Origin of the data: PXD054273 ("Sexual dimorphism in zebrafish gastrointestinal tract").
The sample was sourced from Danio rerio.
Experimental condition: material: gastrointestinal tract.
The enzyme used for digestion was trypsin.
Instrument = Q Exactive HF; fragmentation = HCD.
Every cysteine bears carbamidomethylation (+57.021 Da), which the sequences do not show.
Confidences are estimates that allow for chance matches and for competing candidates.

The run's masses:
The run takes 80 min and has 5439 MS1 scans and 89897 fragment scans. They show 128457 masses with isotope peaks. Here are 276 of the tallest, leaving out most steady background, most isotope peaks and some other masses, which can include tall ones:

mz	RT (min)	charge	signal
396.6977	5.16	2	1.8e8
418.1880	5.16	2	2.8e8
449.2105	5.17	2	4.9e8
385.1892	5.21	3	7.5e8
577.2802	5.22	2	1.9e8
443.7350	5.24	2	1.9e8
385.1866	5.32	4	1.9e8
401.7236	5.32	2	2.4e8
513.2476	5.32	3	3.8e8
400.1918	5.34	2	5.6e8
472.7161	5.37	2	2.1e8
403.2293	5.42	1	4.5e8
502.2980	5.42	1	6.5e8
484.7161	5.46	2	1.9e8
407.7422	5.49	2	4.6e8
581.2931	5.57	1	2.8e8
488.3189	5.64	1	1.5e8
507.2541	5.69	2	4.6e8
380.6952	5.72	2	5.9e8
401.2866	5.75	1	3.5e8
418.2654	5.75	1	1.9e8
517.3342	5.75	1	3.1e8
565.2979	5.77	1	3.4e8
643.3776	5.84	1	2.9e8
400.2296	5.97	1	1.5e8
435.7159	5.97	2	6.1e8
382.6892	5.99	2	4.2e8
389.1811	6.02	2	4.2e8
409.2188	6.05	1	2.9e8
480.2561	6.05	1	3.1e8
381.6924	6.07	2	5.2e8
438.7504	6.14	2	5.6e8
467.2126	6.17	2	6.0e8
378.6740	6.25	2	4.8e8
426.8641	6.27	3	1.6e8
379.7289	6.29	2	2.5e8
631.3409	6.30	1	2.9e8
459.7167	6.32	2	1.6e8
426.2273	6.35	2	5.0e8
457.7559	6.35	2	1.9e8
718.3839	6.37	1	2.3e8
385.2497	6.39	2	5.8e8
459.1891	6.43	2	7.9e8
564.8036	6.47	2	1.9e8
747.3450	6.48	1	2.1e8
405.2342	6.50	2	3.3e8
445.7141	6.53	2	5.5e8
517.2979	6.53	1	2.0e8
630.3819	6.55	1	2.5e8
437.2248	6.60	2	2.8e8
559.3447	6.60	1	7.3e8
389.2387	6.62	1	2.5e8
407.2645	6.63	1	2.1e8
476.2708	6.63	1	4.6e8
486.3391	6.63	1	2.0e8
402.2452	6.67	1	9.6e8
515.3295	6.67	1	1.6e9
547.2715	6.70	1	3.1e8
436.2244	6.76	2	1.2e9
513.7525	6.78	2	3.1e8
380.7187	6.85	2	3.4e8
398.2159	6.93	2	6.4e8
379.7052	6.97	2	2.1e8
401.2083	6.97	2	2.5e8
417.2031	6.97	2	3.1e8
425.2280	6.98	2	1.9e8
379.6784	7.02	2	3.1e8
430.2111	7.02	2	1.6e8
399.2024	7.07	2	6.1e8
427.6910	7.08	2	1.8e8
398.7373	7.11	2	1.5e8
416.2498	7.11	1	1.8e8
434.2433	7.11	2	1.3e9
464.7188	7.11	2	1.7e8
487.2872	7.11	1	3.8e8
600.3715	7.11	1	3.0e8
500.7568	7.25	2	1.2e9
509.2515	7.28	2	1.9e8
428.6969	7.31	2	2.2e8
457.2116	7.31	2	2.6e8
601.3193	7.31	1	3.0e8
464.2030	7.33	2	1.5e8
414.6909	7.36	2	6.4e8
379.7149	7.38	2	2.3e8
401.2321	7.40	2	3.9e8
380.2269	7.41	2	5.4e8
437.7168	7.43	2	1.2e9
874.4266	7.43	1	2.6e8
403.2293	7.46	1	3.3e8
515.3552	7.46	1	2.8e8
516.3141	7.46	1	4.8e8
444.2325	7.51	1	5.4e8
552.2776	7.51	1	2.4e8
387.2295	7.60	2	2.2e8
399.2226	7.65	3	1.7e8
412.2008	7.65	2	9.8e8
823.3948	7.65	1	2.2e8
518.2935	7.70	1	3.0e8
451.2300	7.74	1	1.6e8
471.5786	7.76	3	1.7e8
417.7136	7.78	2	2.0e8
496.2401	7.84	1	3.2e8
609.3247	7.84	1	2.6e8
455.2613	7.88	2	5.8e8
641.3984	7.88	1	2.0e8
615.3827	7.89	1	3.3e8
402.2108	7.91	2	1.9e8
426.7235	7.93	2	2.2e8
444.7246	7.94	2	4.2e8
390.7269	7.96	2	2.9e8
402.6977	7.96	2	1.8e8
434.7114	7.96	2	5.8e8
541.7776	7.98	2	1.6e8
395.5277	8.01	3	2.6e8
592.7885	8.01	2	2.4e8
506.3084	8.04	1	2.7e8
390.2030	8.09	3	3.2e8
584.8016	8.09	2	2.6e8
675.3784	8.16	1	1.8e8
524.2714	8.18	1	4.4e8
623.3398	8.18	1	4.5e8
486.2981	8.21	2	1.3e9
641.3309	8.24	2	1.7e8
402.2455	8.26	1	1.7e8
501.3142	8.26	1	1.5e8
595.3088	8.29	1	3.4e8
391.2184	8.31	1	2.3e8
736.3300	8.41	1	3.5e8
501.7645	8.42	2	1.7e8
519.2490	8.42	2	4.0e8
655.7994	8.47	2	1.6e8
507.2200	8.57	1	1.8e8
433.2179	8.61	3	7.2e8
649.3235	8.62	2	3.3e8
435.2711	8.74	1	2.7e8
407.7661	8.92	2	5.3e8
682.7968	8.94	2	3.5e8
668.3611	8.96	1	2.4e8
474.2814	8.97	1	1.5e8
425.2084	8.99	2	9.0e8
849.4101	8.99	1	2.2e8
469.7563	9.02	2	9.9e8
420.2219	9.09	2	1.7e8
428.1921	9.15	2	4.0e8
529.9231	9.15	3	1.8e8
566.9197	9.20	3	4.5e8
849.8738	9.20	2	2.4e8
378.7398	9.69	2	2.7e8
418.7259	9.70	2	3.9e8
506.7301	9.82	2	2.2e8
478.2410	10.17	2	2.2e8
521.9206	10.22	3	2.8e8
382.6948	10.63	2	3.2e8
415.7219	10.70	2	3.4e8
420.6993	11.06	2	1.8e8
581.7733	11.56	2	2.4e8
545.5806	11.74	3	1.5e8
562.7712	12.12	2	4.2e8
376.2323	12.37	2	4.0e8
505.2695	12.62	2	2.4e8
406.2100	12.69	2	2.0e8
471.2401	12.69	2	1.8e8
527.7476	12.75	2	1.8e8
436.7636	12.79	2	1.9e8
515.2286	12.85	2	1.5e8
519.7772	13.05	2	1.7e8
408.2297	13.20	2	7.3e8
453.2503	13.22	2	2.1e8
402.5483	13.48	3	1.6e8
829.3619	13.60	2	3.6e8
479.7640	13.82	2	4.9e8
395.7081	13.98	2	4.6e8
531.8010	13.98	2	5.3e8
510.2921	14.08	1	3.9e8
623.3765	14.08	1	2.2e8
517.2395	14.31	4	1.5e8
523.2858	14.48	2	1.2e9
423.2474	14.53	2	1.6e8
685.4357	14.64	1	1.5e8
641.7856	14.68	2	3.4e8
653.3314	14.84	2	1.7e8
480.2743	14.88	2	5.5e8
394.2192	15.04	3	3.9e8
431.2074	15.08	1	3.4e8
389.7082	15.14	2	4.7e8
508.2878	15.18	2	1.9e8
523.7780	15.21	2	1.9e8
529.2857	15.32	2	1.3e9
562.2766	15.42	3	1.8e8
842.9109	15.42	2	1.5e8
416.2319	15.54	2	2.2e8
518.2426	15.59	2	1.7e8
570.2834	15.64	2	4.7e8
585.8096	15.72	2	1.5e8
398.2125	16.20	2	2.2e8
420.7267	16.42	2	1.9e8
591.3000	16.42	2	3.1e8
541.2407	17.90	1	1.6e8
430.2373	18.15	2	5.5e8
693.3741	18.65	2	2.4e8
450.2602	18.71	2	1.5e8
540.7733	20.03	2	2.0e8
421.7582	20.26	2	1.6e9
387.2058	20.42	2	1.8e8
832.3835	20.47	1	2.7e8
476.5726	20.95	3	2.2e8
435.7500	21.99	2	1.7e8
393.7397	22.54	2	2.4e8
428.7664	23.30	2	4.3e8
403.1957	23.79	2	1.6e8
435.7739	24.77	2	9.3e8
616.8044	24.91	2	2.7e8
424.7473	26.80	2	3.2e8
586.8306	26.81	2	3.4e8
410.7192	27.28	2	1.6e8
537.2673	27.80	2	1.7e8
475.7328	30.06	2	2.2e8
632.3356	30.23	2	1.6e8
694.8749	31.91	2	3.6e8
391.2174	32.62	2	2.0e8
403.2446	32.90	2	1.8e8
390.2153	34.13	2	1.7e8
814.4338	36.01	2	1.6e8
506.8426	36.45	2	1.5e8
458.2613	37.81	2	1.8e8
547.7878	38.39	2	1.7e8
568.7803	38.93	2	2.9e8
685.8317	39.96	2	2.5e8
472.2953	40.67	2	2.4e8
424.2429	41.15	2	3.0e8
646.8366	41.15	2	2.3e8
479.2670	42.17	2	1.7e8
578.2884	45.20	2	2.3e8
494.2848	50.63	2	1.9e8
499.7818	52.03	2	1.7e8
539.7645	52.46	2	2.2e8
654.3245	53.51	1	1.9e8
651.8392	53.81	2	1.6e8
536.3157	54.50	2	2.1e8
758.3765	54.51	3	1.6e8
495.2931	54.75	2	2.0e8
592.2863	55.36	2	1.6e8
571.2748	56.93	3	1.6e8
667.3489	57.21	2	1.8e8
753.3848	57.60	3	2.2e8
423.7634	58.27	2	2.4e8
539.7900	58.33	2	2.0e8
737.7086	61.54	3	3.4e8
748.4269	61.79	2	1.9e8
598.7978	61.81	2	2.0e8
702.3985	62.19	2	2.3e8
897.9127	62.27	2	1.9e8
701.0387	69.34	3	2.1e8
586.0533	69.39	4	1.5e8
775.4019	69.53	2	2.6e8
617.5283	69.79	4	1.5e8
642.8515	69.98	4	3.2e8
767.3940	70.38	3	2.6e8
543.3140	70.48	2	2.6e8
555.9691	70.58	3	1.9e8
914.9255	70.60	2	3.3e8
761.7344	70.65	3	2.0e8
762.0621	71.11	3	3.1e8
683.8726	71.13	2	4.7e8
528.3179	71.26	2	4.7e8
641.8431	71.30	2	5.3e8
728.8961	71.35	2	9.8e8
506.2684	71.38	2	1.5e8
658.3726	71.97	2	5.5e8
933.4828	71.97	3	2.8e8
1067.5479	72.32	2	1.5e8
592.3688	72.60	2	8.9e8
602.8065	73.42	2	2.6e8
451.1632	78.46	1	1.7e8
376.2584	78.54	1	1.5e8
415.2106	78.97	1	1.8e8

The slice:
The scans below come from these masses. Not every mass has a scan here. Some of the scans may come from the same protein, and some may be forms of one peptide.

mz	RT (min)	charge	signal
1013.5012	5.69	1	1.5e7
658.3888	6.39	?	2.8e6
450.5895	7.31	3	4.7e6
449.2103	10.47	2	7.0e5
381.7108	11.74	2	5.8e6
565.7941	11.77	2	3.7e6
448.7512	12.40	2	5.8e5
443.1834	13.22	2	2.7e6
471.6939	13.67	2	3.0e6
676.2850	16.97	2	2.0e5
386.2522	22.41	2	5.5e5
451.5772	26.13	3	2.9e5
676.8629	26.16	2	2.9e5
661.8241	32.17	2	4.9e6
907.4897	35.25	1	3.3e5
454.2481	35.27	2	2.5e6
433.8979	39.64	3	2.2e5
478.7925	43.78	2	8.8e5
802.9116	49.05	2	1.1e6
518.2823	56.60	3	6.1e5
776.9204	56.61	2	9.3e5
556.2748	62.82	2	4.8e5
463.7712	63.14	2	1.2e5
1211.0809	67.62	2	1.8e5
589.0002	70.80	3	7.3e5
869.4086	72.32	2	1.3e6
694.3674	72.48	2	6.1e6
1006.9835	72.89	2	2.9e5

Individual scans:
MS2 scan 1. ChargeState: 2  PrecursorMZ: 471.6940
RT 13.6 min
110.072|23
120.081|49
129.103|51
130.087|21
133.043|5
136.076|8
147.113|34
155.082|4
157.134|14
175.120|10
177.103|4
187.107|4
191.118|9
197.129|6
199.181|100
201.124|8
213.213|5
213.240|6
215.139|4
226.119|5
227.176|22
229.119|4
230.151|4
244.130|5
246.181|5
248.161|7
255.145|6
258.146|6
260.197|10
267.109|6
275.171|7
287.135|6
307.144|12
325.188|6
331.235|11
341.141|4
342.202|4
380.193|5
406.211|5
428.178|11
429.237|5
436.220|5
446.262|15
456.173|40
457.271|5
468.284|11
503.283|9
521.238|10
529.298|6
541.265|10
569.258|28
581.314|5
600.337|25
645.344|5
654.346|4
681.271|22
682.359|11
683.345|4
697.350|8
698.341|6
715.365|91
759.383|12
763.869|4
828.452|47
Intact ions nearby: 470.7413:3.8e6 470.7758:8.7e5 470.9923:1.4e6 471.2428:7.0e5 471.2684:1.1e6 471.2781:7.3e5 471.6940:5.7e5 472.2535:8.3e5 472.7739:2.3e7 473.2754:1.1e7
Top hit: GGFCDVCK
P(correct): 85%
Other contenders: something else (15%)
From: Prosaposin (psap, E7FCT1)
Peak annotations:
  120.081 F immonium
  129.103 y1-H2O
  130.087 y1-NH3
  133.043 C(cam) immonium
  147.113 y1
  307.144 y2
  341.141 y5++
  406.211 y3
  521.238 y4
  681.271 y5

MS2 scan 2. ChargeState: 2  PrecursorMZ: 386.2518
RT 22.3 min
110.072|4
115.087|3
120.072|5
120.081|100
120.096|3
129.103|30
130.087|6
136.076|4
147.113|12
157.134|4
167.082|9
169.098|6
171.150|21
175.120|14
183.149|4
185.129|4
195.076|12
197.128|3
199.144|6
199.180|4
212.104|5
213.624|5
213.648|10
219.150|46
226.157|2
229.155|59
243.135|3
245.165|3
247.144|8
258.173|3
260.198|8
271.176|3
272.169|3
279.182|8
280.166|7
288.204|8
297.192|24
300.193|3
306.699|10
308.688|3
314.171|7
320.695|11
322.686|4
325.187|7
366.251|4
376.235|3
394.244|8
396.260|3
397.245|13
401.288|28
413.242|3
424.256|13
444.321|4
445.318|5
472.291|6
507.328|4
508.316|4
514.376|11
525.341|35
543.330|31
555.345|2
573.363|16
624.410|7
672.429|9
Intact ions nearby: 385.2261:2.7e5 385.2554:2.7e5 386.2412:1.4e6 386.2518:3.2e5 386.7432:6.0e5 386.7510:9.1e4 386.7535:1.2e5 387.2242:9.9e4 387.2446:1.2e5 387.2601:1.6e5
Top hit: VVEIAIK
P(correct): 90%
From: Importin-11 (ipo11, A0A286Y8U4)
Peak annotations:
  129.103 y1-H2O
  130.087 y1-NH3
  147.113 y1
  171.150 a2
  199.144 b2
  260.198 y2
  300.193 a3
  444.321 y4
  555.345 y5-H2O
  573.363 y5
  672.429 y6

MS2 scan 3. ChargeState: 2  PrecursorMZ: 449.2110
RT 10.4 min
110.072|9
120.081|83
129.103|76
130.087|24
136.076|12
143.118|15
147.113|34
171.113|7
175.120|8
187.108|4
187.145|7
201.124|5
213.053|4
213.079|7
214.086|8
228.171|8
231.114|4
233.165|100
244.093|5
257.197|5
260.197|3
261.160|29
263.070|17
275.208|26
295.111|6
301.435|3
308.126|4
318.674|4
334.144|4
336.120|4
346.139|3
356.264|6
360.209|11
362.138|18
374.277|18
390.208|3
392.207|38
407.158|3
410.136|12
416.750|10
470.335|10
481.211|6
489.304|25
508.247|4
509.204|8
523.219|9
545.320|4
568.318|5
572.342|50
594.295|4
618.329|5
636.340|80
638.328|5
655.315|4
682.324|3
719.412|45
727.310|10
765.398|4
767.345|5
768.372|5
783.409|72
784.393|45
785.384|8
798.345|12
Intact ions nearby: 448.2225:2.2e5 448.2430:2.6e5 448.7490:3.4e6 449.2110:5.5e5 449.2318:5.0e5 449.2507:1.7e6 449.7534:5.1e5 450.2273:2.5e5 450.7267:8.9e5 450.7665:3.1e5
Top hit: VFAGDM[Oxidation]GGK
P(correct): 50%
Other contenders: EFGCEKK (10%); VAFGDM[Oxidation]GGK (5%); something else (35%)
From: BLOC-2 complex member HPS5 (hps5, Q0VA83), if the peptide is right
Peak annotations for the leading candidate:
  120.081 F immonium
  129.103 y1-H2O
  130.087 y1-NH3
  147.113 y1
  187.108 y2-NH3
  261.160 y3
  523.219 y5
  798.345 y8
Probable second peptide in the scan: LFM[Oxidation]DVKK (2+, m/z 448.75): y2 275.208, y3 374.277, y4 489.304, y5 636.340, y6 783.409

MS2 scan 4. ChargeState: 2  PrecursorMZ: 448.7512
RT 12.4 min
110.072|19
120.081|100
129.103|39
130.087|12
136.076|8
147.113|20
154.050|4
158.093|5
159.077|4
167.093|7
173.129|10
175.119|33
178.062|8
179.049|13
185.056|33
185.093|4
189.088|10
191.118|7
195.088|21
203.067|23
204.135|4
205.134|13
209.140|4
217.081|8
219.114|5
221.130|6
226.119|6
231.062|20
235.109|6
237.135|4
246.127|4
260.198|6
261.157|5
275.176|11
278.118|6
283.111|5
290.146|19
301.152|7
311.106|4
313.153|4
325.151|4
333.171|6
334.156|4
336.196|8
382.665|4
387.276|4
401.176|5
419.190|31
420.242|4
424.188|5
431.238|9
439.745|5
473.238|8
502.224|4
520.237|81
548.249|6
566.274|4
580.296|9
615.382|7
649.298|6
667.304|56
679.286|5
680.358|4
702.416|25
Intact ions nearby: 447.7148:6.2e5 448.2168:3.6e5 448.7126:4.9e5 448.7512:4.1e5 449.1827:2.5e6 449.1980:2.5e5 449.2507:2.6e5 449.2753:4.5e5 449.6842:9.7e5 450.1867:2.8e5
Top hit: GHSIDVIR
P(correct): 98%
From: UDP-glucuronosyltransferase (ugt5c3, A3KPS8)
Peak annotations:
  110.072 H immonium
  158.093 y1-NH3
  167.093 a2
  175.119 y1
  195.088 b2
  387.276 y3
  420.242 y7++
  439.745 parent-H2O++
  615.382 y5
  702.416 y6

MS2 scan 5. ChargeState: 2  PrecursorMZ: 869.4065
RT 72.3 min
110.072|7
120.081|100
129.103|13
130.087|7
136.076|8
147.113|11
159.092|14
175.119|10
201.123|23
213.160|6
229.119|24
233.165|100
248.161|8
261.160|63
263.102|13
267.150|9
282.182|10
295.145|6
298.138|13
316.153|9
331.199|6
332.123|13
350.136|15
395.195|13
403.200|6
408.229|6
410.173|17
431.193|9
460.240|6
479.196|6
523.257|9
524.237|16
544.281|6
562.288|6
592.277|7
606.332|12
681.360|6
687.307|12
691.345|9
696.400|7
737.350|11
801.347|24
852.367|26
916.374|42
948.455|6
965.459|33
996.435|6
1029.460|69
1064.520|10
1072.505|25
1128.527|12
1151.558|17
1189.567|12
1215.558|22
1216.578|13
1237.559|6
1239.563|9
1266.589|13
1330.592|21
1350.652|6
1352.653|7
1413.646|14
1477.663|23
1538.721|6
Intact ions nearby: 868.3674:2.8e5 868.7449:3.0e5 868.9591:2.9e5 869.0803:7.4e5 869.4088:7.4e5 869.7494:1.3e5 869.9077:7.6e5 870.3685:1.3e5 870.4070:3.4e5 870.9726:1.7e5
Top hit: LFFDSVIDNYEM[Oxidation]TK
P(correct): 99%
From: UDP-glucuronosyltransferase (ugt5c3, A3KPS8)
Peak annotations:
  120.081 F immonium
  129.103 y1-H2O
  130.087 y1-NH3
  136.076 Y immonium
  147.113 y1
  201.123 int. ID-CO
  213.160 int. VI
  229.119 int. ID
  233.165 a2
  248.161 y2
  261.160 b2
  263.102 int. FD
  267.150 int. FF-CO
  295.145 int. FF
  331.199 y3-CH4SO
  332.123 int. FDS-H2O
  350.136 int. FDS
  395.195 y3
  408.229 b3
  410.173 int. FFD
  460.240 y4-CH4SO
  523.257 b4
  524.237 y4
  592.277 b5-H2O
  687.307 y5
  691.345 b6-H2O
  737.350 y6-CH4SO
  801.347 y6
  916.374 y7
  965.459 y8-CH4SO
  1029.460 y8
  1128.527 y9
  1151.558 y10-CH4SO
  1215.558 y10
  1266.589 y11-CH4SO
  1330.592 y11
  1477.663 y12

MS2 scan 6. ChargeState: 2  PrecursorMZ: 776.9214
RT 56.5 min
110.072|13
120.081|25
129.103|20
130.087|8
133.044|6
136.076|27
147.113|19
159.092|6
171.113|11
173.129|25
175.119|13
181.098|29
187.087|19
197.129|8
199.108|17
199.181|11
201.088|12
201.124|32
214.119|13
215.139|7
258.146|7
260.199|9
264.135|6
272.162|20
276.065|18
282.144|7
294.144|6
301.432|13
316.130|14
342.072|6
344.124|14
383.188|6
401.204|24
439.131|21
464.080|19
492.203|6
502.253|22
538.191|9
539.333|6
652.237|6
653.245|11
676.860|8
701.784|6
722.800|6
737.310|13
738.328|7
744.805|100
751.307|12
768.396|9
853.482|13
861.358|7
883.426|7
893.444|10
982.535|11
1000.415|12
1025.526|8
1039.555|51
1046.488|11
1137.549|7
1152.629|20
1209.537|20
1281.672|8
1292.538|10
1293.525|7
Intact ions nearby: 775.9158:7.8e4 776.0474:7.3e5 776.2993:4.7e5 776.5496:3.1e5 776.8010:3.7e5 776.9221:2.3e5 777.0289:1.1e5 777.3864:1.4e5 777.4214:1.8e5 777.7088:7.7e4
Top hit: SLAELGENSLHAAIK
P(correct): 99%
From: UDP-glucuronosyltransferase (ugt5c3, A3KPS8)
Peak annotations:
  110.072 H immonium
  129.103 y1-H2O
  130.087 y1-NH3
  147.113 y1
  173.129 a2
  201.124 b2
  260.199 y2
  272.162 b3
  383.188 b4-H2O
  401.204 b4
  539.333 y5
  676.860 y13++
  768.396 parent-NH3++
  853.482 y8
  883.426 b9-H2O
  982.535 y9
  1039.555 y10
  1152.629 y11
  1281.672 y12

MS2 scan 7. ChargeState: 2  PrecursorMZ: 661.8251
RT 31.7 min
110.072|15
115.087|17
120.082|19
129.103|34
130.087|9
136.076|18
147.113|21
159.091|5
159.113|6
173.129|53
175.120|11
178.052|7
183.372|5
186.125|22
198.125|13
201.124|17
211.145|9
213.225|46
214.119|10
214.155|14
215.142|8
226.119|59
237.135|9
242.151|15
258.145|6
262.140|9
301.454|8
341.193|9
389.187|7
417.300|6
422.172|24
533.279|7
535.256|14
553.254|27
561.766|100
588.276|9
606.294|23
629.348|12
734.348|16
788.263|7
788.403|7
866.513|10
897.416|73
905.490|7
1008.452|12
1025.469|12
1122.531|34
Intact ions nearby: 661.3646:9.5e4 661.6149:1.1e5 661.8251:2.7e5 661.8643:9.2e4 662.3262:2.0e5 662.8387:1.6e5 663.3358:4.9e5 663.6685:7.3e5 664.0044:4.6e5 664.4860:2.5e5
Top hit: SLPQYQAICDK
P(correct): 99%
From: UDP-glucuronosyltransferase (ugt5c3, A3KPS8)
Peak annotations:
  129.103 y1-H2O
  130.087 y1-NH3
  136.076 Y immonium
  147.113 y1
  173.129 a2
  198.125 int. PQ-CO
  201.124 b2
  211.145 int. LP
  226.119 int. PQ
  262.140 y2
  422.172 y3
  535.256 y4
  553.254 y9-NH3++
  561.766 y9++
  588.276 y5-H2O
  606.294 y5
  734.348 y6
  788.403 b7
  897.416 y7
  1008.452 y8-NH3
  1025.469 y8
  1122.531 y9

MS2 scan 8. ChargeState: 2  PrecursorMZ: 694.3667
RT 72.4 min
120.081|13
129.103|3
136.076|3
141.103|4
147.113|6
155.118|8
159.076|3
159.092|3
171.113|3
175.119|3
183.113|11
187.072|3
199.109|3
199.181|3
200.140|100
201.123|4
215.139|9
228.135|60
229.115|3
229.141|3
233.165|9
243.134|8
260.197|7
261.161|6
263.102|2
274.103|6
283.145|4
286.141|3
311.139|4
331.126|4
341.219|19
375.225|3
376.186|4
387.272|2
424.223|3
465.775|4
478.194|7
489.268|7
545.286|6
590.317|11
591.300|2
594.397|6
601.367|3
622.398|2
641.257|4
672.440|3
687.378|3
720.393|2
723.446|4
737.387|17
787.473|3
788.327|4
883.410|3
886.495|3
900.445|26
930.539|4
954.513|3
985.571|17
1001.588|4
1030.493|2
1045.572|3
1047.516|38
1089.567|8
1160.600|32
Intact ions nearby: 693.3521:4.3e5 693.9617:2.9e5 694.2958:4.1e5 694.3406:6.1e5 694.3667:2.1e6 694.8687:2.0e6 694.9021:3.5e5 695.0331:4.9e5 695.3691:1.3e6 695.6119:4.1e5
Top hit: NIIFYFTNDIK
P(correct): 99%
From: UDP-glucuronosyltransferase (ugt5c3, A3KPS8)
Peak annotations:
  120.081 F immonium
  129.103 y1-H2O
  136.076 Y immonium
  147.113 y1
  200.140 a2
  228.135 b2
  233.165 int. IF-CO
  260.197 y2
  261.161 int. IF
  283.145 int. FY-CO
  311.139 int. FY
  331.126 int. TND
  341.219 b3
  375.225 y3
  424.223 int. IFY
  478.194 int. FTND
  489.268 y4
  590.317 y5
  737.387 y6
  900.445 y7
  1030.493 y8-NH3
  1047.516 y8
  1160.600 y9

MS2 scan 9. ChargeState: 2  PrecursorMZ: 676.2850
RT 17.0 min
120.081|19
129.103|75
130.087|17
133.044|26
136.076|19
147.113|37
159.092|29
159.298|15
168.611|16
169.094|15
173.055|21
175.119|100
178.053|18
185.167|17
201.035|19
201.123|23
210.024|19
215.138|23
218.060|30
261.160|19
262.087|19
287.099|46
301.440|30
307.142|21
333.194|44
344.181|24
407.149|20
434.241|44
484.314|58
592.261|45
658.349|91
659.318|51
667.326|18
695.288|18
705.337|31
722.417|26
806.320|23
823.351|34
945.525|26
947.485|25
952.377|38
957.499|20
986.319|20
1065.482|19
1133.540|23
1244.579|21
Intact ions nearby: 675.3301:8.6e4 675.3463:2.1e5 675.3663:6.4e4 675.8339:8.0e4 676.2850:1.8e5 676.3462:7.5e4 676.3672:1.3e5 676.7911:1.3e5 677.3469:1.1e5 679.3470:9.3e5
Top hit: DGNIEQCDLCK
P(correct): 99%
From: Anoctamin (ano9b, E7F503)
Peak annotations:
  129.103 y1-H2O
  130.087 y1-NH3
  133.044 C(cam) immonium
  147.113 y1
  173.055 b2
  287.099 b3
  307.142 y2
  695.288 y5
  806.320 y6-NH3
  823.351 y6
  952.377 y7
  1065.482 y8

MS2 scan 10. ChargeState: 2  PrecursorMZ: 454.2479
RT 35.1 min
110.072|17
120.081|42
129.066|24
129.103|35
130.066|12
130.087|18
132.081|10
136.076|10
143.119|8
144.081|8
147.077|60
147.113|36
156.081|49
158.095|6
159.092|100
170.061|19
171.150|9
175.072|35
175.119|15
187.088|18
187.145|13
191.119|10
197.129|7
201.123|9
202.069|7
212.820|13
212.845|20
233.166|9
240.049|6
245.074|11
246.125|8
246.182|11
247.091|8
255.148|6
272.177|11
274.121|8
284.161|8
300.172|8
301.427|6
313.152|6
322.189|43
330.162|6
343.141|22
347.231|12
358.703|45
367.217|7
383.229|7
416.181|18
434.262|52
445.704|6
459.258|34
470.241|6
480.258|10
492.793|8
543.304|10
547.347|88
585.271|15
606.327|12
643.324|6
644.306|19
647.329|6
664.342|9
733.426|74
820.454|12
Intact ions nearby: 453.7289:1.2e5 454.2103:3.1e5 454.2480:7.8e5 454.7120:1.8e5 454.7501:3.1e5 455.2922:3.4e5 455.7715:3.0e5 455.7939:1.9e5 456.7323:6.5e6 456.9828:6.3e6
Top hit: SSWLSTVK
P(correct): 99%
From: UDP-glucuronosyltransferase (ugt5c3, A3KPS8)
Peak annotations:
  129.103 y1-H2O
  130.087 y1-NH3
  147.077 a2
  147.113 y1
  159.092 W immonium
  175.072 b2
  201.123 int. LS
  246.125 int. SW-CO
  246.182 y2
  272.177 int. WL-CO
  274.121 int. SW
  300.172 int. WL
  343.141 b3-H2O
  347.231 y3
  358.703 y6-NH3++
  367.217 y6++
  434.262 y4
  547.347 y5
  644.306 b6-H2O
  733.426 y6
  820.454 y7

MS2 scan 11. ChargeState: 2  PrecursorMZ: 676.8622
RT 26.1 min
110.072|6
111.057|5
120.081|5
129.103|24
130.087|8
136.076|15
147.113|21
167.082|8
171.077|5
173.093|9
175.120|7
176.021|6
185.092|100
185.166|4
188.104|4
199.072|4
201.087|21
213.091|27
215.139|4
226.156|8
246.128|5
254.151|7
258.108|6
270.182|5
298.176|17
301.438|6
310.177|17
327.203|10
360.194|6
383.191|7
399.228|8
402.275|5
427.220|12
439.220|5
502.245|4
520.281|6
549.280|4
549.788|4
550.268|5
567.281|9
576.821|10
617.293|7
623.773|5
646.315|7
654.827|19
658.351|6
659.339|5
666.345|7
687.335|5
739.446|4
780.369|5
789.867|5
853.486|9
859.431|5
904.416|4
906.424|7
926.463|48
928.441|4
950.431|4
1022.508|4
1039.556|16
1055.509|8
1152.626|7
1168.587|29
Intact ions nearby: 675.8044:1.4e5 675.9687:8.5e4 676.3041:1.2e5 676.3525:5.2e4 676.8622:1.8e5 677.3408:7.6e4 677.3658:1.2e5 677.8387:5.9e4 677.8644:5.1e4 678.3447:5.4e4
Compared with scan 6, the neutral mass is about 200.12 Da lighter. The peaks in common include that scan's y1, y8, y10 and y11. Moved by the same mass: scan 6's b4 to 201.087 (b2 here).
Top hit: AELGENSLHAAIK
P(correct): 99%
From: UDP-glucuronosyltransferase (ugt5c3, A3KPS8)
Peak annotations:
  110.072 H immonium
  129.103 y1-H2O
  130.087 y1-NH3
  147.113 y1
  173.093 a2
  201.087 b2
  402.275 y4
  520.281 y10++
  576.821 y11++
  739.446 y7
  853.486 y8
  1022.508 b10
  1039.556 y10
  1152.626 y11

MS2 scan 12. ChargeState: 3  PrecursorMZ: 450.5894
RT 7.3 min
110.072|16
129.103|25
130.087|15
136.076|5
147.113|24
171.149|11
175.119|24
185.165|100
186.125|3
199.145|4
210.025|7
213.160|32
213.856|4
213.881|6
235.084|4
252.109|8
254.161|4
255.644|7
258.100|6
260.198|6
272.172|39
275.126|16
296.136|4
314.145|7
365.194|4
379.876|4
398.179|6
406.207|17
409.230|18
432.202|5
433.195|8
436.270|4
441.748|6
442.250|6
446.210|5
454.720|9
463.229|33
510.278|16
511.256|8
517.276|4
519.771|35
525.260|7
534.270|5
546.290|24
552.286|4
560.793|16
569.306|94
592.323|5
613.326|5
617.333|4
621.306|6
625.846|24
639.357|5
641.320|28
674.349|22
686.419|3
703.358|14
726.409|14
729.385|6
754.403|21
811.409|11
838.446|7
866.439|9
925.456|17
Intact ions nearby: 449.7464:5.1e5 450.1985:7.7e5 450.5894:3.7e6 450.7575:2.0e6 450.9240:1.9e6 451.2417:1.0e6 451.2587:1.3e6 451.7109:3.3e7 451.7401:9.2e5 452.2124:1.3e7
Top hit: VIVINHQHHPR
P(correct): 99%
From: Grass carp reovirus (GCRV)-induced gene 2l (gig2l, A0AC58IB34)
Peak annotations:
  110.072 H immonium
  175.119 y1
  185.165 a2
  213.160 b2
  252.109 int. NH
  254.161 y2-H2O
  272.172 y2
  275.126 int. HH
  365.194 int. INH
  379.876 y9+++
  406.207 y6++
  409.230 y3
  454.720 y7-NH3++
  463.229 y7++
  511.256 y8-NH3++
  519.771 y8++
  546.290 y4
  560.793 y9-NH3++
  569.306 y9++
  617.333 y10-NH3++
  625.846 y10++
  674.349 y5
  811.409 y6
  925.456 y7

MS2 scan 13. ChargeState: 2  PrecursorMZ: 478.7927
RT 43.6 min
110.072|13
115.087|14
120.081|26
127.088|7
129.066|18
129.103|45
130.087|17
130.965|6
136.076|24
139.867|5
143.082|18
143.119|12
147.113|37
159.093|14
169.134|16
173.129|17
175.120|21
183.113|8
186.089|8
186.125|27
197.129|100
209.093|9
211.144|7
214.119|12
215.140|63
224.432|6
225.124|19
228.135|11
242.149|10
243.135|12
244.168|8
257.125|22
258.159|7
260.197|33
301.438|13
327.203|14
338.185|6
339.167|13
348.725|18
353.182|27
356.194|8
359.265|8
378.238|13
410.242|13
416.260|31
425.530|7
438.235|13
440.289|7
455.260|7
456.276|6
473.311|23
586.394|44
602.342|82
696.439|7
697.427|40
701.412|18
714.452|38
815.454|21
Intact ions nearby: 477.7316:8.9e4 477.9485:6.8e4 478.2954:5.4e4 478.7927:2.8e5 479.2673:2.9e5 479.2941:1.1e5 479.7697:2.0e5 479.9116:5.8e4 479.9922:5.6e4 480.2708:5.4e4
Top hit: EIQLNVLK
P(correct): 98%
From: Desmoplakin-B isoform X1 (dspb, A0AC58I232)
Peak annotations:
  129.103 y1-H2O
  130.087 y1-NH3
  147.113 y1
  215.140 a2
  225.124 b2-H2O
  243.135 b2
  260.197 y2
  327.203 int. LNV
  353.182 b3-H2O
  359.265 y3
  440.289 int. LNVL
  455.260 int. QLNV
  473.311 y4
  586.394 y5
  697.427 y6-NH3
  714.452 y6
Probable second peptide in the scan: AANVWGALR (2+, m/z 479.27): b2 143.082, y1 175.120, b3 257.125, b4 356.194, y4 416.260, y5 602.342, y6 701.412, y7 815.454

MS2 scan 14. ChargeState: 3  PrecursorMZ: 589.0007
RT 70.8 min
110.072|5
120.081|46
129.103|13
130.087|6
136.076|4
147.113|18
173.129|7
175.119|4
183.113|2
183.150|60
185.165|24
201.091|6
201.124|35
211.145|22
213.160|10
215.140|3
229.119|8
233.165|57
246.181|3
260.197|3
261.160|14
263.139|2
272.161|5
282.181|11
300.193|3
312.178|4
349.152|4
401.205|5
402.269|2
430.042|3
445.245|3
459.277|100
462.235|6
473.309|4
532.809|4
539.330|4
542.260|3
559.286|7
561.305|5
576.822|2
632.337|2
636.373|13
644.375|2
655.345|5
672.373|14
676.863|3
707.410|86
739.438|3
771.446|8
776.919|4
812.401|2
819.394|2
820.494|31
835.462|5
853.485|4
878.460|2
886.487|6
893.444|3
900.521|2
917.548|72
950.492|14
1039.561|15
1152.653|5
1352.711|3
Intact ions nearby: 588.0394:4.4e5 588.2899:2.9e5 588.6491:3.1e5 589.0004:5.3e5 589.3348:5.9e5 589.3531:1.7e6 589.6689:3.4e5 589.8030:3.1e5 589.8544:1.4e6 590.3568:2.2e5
Compared with scan 6, this peptide measures about 212.15 Da heavier. Shared peaks include scan 6's y1, y2, y5, y8, y10 and y13++.
Top hit: IVSLAELGENSLHAAIK
P(correct): 99%
From: UDP-glucuronosyltransferase (ugt5c3, A3KPS8)
Peak annotations:
  110.072 H immonium
  129.103 y1-H2O
  130.087 y1-NH3
  147.113 y1
  185.165 a2
  213.160 b2
  260.197 y2
  282.181 b3-H2O
  300.193 b3
  402.269 y4
  539.330 y5
  576.822 y11++
  632.337 y12-H2O++
  676.863 y13++
  739.438 y7
  776.919 y15++
  853.485 y8
  1039.561 y10
  1352.711 y13
Probable second peptide in the scan: LFPIAYNLVK (2+, m/z 589.35): y2 246.181, b2 261.160, y4 473.309, y5 636.373, y6 707.410, y7 820.494, y8 917.548

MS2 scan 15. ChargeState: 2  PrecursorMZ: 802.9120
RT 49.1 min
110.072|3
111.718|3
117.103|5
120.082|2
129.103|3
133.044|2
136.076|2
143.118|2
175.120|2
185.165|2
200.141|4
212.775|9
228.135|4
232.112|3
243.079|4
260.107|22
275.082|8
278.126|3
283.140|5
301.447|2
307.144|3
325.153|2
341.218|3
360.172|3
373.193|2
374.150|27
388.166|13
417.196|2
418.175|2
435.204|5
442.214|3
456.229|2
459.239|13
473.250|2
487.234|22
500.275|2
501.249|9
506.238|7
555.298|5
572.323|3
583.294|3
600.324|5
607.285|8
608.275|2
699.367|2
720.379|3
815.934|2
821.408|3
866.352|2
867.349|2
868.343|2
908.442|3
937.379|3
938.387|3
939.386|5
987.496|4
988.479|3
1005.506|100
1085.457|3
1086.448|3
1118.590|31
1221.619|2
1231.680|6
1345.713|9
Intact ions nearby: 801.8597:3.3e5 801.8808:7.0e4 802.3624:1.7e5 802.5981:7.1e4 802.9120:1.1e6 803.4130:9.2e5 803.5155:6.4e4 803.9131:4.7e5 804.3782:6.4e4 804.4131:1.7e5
Top hit: VCNILPSTLTAQCK
P(correct): 99%
From: Prosaposin (psap, E7FCT1)
Peak annotations:
  129.103 y1-H2O
  133.044 C(cam) immonium
  200.141 int. NI-CO
  228.135 int. NI
  232.112 a2
  260.107 b2
  275.082 int. CN
  307.144 y2
  341.218 int. NIL
  374.150 b3
  388.166 int. CNI
  417.196 y3-H2O
  418.175 y3-NH3
  435.204 y3
  459.239 a4
  487.234 b4
  500.275 int. PSTLT
  501.249 int. CNIL
  506.238 y4
  572.323 a5
  583.294 b5-NH3
  600.324 b5
  607.285 y5
  720.379 y6
  821.408 y7
  908.442 y8
  987.496 y9-H2O
  988.479 y9-NH3
  1005.506 y9
  1118.590 y10
  1231.680 y11
  1345.713 y12

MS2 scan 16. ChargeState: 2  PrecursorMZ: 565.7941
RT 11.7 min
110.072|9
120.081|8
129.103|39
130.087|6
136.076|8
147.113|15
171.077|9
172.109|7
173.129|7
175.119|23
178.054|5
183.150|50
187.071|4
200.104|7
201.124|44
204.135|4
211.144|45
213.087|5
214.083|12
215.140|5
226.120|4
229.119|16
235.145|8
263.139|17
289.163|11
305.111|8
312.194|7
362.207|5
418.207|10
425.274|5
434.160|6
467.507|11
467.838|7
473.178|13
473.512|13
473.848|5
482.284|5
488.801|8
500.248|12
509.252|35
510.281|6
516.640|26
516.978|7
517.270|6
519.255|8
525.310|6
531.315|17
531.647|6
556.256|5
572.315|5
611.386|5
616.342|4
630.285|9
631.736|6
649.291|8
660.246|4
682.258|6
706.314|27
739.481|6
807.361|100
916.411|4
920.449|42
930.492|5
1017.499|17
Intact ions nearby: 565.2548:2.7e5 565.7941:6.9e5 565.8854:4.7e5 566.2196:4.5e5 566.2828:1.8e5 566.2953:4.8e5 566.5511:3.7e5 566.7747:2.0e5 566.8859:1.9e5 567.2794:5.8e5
Top hit: IPITGSGNTDR
P(correct): 99%
From: UDP-glucuronosyltransferase (ugt5c3, A3KPS8)
Peak annotations:
  175.119 y1
  183.150 a2
  211.144 b2
  215.140 int. IT
  312.194 int. PIT
  425.274 b4
  500.248 y10-H2O++
  509.252 y10++
  649.291 y6
  706.314 y7
  807.361 y8
  920.449 y9
  1017.499 y10

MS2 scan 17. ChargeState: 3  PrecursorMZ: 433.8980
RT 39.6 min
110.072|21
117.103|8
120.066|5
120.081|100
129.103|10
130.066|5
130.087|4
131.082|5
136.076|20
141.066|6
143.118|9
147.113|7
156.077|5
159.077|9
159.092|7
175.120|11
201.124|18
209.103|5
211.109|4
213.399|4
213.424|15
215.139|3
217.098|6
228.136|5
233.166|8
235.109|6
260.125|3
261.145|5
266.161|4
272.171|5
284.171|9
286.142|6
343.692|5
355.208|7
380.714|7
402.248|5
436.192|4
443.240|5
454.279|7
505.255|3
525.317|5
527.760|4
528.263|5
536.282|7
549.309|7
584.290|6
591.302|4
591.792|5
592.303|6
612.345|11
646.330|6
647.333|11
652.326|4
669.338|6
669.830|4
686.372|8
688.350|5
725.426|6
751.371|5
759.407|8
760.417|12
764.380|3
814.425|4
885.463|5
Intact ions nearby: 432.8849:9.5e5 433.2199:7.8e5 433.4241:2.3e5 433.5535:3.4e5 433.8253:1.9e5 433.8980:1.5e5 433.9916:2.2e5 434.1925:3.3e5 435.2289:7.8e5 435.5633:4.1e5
Top hit: VQWAQHFINR picked at isotope +1
P(correct): 99%
From: Maleylacetoacetate isomerase (gstz1, Q6DGL3)
Peak annotations:
  110.072 H immonium
  120.081 F immonium
  159.092 W immonium
  175.120 y1
  211.109 b2-NH3
  228.136 b2
  343.692 y5++
  402.248 y3
  443.240 y7++
  527.760 y8-NH3++
  528.263 y8-NH3++ isotope
  536.282 y8++
  549.309 y4
  591.792 y9-NH3++
  669.338 y5-NH3
  686.372 y5
  814.425 y6
  885.463 y7

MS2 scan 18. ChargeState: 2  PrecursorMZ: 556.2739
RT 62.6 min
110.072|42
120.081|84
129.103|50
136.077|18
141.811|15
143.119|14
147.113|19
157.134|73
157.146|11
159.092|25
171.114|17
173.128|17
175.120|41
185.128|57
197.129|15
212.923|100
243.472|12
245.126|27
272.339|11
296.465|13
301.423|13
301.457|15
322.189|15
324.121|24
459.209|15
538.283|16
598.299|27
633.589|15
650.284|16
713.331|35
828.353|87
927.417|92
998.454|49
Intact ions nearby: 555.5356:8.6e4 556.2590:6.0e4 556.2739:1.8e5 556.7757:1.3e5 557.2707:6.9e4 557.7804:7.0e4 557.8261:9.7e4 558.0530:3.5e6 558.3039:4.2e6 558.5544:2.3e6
Top hit: LAVDDFEFR
P(correct): 99%
From: Importin-11 (ipo11, A0A286Y8U4)
Peak annotations:
  120.081 F immonium
  143.119 int. AV-CO
  157.134 a2
  171.114 int. AV
  175.120 y1
  185.128 b2
  322.189 y2
  598.299 y4
  713.331 y5
  828.353 y6
  927.417 y7
  998.454 y8

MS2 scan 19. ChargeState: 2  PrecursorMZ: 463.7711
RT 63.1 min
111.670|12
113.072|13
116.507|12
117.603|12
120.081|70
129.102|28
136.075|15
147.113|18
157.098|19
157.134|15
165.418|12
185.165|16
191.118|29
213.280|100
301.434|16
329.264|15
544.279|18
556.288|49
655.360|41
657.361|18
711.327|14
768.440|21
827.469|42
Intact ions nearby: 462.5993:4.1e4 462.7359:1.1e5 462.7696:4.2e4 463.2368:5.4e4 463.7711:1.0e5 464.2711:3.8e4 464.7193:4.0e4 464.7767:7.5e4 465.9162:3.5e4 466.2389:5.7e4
Top hit: VGLLSFYK
P(correct): 99%
From: Methyltransferase like 7A (tmt1a.1, E7F6Y5)
Peak annotations:
  120.081 F immonium
  129.102 a2
  136.075 Y immonium
  147.113 y1
  157.098 b2
  544.279 y4
  657.361 y5
  827.469 y7

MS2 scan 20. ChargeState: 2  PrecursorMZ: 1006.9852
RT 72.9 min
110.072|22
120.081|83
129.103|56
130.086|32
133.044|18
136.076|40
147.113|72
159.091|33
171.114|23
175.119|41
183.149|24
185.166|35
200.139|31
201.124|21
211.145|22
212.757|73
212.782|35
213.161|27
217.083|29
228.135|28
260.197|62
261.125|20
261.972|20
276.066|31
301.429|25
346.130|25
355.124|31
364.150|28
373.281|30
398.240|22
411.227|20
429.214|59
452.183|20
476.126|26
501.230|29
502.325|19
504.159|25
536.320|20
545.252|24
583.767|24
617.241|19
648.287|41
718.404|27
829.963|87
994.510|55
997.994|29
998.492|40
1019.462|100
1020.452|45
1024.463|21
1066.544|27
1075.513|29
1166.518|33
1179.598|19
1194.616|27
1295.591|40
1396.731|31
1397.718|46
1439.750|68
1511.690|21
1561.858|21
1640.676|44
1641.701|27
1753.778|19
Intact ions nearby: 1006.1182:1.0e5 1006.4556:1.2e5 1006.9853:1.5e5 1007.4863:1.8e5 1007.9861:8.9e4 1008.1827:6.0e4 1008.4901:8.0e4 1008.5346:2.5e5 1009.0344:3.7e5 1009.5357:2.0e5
Top hit: M[Oxidation]VCD[Dehydrated]ITTSIFESEEILK
P(correct): 85%
Other contenders: something else (15%)
From: UDP-glucuronosyltransferase (ugt5c3, A3KPS8)
Peak annotations:
  120.081 F immonium
  129.103 y1-H2O
  130.086 y1-NH3
  133.044 C(cam) immonium
  147.113 y1
  260.197 y2
  364.150 int. FES
  373.281 y3
  502.325 y4
  504.159 b4
  617.241 b5
  718.404 y6
  994.510 y8
  997.994 parent-H2O++
  998.492 parent-H2O++ isotope
  1019.462 b9
  1166.518 b10
  1194.616 y10
  1396.731 y12
  1640.676 b14
  1753.778 b15

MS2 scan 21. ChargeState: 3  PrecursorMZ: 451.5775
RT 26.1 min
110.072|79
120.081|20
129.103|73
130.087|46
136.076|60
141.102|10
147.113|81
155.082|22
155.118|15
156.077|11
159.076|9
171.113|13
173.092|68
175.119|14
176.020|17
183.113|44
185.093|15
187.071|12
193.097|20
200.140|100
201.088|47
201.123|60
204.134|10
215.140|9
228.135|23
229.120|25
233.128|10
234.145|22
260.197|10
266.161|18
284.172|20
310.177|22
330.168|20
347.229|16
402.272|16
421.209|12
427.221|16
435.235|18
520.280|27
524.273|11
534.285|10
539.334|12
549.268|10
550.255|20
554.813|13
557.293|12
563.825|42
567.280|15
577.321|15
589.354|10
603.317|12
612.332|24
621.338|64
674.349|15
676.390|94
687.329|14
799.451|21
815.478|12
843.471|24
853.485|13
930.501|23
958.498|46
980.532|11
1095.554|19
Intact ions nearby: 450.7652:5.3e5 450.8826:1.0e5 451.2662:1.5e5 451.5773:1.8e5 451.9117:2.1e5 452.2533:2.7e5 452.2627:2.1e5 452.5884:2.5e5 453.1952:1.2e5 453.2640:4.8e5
Same neutral mass as scan 11, at another charge and at about the same time. Recurring here: scan 11's b2, y1, y4, y8 and y10++.
Top hit: AELGENSLHAAIK
P(correct): 99%
From: UDP-glucuronosyltransferase (ugt5c3, A3KPS8)
Peak annotations:
  110.072 H immonium
  129.103 y1-H2O
  130.087 y1-NH3
  147.113 y1
  173.092 a2
  201.088 b2
  260.197 y2
  402.272 y4
  520.280 y10++
  539.334 y5
  853.485 y8

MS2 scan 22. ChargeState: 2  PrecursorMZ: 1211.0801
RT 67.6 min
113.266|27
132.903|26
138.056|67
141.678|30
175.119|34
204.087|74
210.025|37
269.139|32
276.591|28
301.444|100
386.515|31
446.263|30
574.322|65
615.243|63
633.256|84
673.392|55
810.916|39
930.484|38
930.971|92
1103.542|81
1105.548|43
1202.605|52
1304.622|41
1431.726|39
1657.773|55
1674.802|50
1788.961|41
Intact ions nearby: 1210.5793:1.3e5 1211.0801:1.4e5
Top hit: EIENM[Oxidation]IQDQTSEAEIVQAVEK picked at isotope +1
P(correct): 90%
From: Prosaposin (psap, E7FCT1)
Peak annotations:
  446.263 y4
  574.322 y5
  615.243 b5-H2O
  633.256 b5
  673.392 y6
  1202.605 y11
  1431.726 y13
  1657.773 y15-NH3
  1674.802 y15

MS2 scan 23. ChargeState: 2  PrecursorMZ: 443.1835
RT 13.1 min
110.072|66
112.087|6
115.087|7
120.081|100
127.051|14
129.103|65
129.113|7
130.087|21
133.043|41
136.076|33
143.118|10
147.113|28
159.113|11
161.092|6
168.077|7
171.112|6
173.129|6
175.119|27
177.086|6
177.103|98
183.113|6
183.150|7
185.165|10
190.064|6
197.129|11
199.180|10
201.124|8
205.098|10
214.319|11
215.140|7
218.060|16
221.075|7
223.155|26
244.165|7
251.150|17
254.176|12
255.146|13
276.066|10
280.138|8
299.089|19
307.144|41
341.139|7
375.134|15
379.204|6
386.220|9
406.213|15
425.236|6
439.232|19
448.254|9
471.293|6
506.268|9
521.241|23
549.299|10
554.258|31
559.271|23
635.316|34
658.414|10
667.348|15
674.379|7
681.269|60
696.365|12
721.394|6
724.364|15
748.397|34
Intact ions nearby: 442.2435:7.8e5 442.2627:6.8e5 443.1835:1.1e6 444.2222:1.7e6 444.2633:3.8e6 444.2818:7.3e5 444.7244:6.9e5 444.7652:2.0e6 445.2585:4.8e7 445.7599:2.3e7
Relative to scan 1, this peptide measures about 57.02 Da lighter. Recurring here: scan 1's y1, y2, y3, y4, y5 and y5++.
Top hit: GFCDVCK
P(correct): 98%
From: Prosaposin (psap, E7FCT1)
Peak annotations:
  120.081 F immonium
  129.103 y1-H2O
  130.087 y1-NH3
  133.043 C(cam) immonium
  147.113 y1
  177.103 a2
  205.098 b2
  307.144 y2
  341.139 y5++
  375.134 int. CDV
  406.213 y3
  521.241 y4
  681.269 y5

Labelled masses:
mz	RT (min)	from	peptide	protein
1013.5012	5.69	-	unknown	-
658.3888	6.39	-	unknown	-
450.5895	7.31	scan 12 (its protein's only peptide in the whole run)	VIVINHQHHPR	gig2l (rests on one peptide)
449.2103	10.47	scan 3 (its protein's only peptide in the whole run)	VFAGDM[Oxidation]GGK (uncertain)	hps5, if the peptide is right (rests on one peptide)
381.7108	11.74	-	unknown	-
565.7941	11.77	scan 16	IPITGSGNTDR	ugt5c3
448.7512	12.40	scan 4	GHSIDVIR	ugt5c3
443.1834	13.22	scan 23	GFCDVCK	psap
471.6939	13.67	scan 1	GGFCDVCK	psap
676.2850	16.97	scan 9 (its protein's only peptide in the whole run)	DGNIEQCDLCK	ano9b (rests on one peptide)
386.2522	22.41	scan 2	VVEIAIK	ipo11
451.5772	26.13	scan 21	AELGENSLHAAIK	ugt5c3
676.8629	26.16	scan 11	AELGENSLHAAIK	ugt5c3
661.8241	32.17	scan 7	SLPQYQAICDK	ugt5c3
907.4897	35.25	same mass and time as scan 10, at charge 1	SSWLSTVK	ugt5c3
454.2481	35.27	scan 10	SSWLSTVK	ugt5c3
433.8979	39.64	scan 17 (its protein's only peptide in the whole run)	VQWAQHFINR picked at isotope +1	gstz1 (rests on one peptide)
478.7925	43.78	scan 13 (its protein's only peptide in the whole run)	EIQLNVLK	dspb (rests on one peptide)
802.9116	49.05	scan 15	VCNILPSTLTAQCK	psap
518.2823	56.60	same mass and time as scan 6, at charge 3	SLAELGENSLHAAIK	ugt5c3
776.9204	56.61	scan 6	SLAELGENSLHAAIK	ugt5c3
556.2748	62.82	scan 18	LAVDDFEFR	ipo11
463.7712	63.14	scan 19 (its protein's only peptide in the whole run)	VGLLSFYK	tmt1a.1 (rests on one peptide)
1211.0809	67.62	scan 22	EIENM[Oxidation]IQDQTSEAEIVQAVEK picked at isotope +1	psap
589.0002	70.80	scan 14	IVSLAELGENSLHAAIK	ugt5c3
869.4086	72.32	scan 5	LFFDSVIDNYEM[Oxidation]TK	ugt5c3
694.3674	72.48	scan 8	NIIFYFTNDIK	ugt5c3
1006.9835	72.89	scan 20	M[Oxidation]VCD[Dehydrated]ITTSIFESEEILK	ugt5c3

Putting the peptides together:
- Scans 1, 15, 22 and 23: 4 peptides of Prosaposin (psap, E7FCT1). These scans cover residues 323-357 and 404-411 of its 522 residues.
- Scans 2 and 18: 2 peptides of Importin-11 (ipo11, A0A286Y8U4). These scans cover residues 541-549 and 751-757 of its 975 residues.
- Scans 4, 5, 6, 7, 8, 10, 11, 14, 16, 20 and 21: 10 peptides of UDP-glucuronosyltransferase (ugt5c3, A3KPS8). These scans cover residues 54-61, 106-144, 198-208, 217-227, 232-242 and 418-434 of its 531 residues.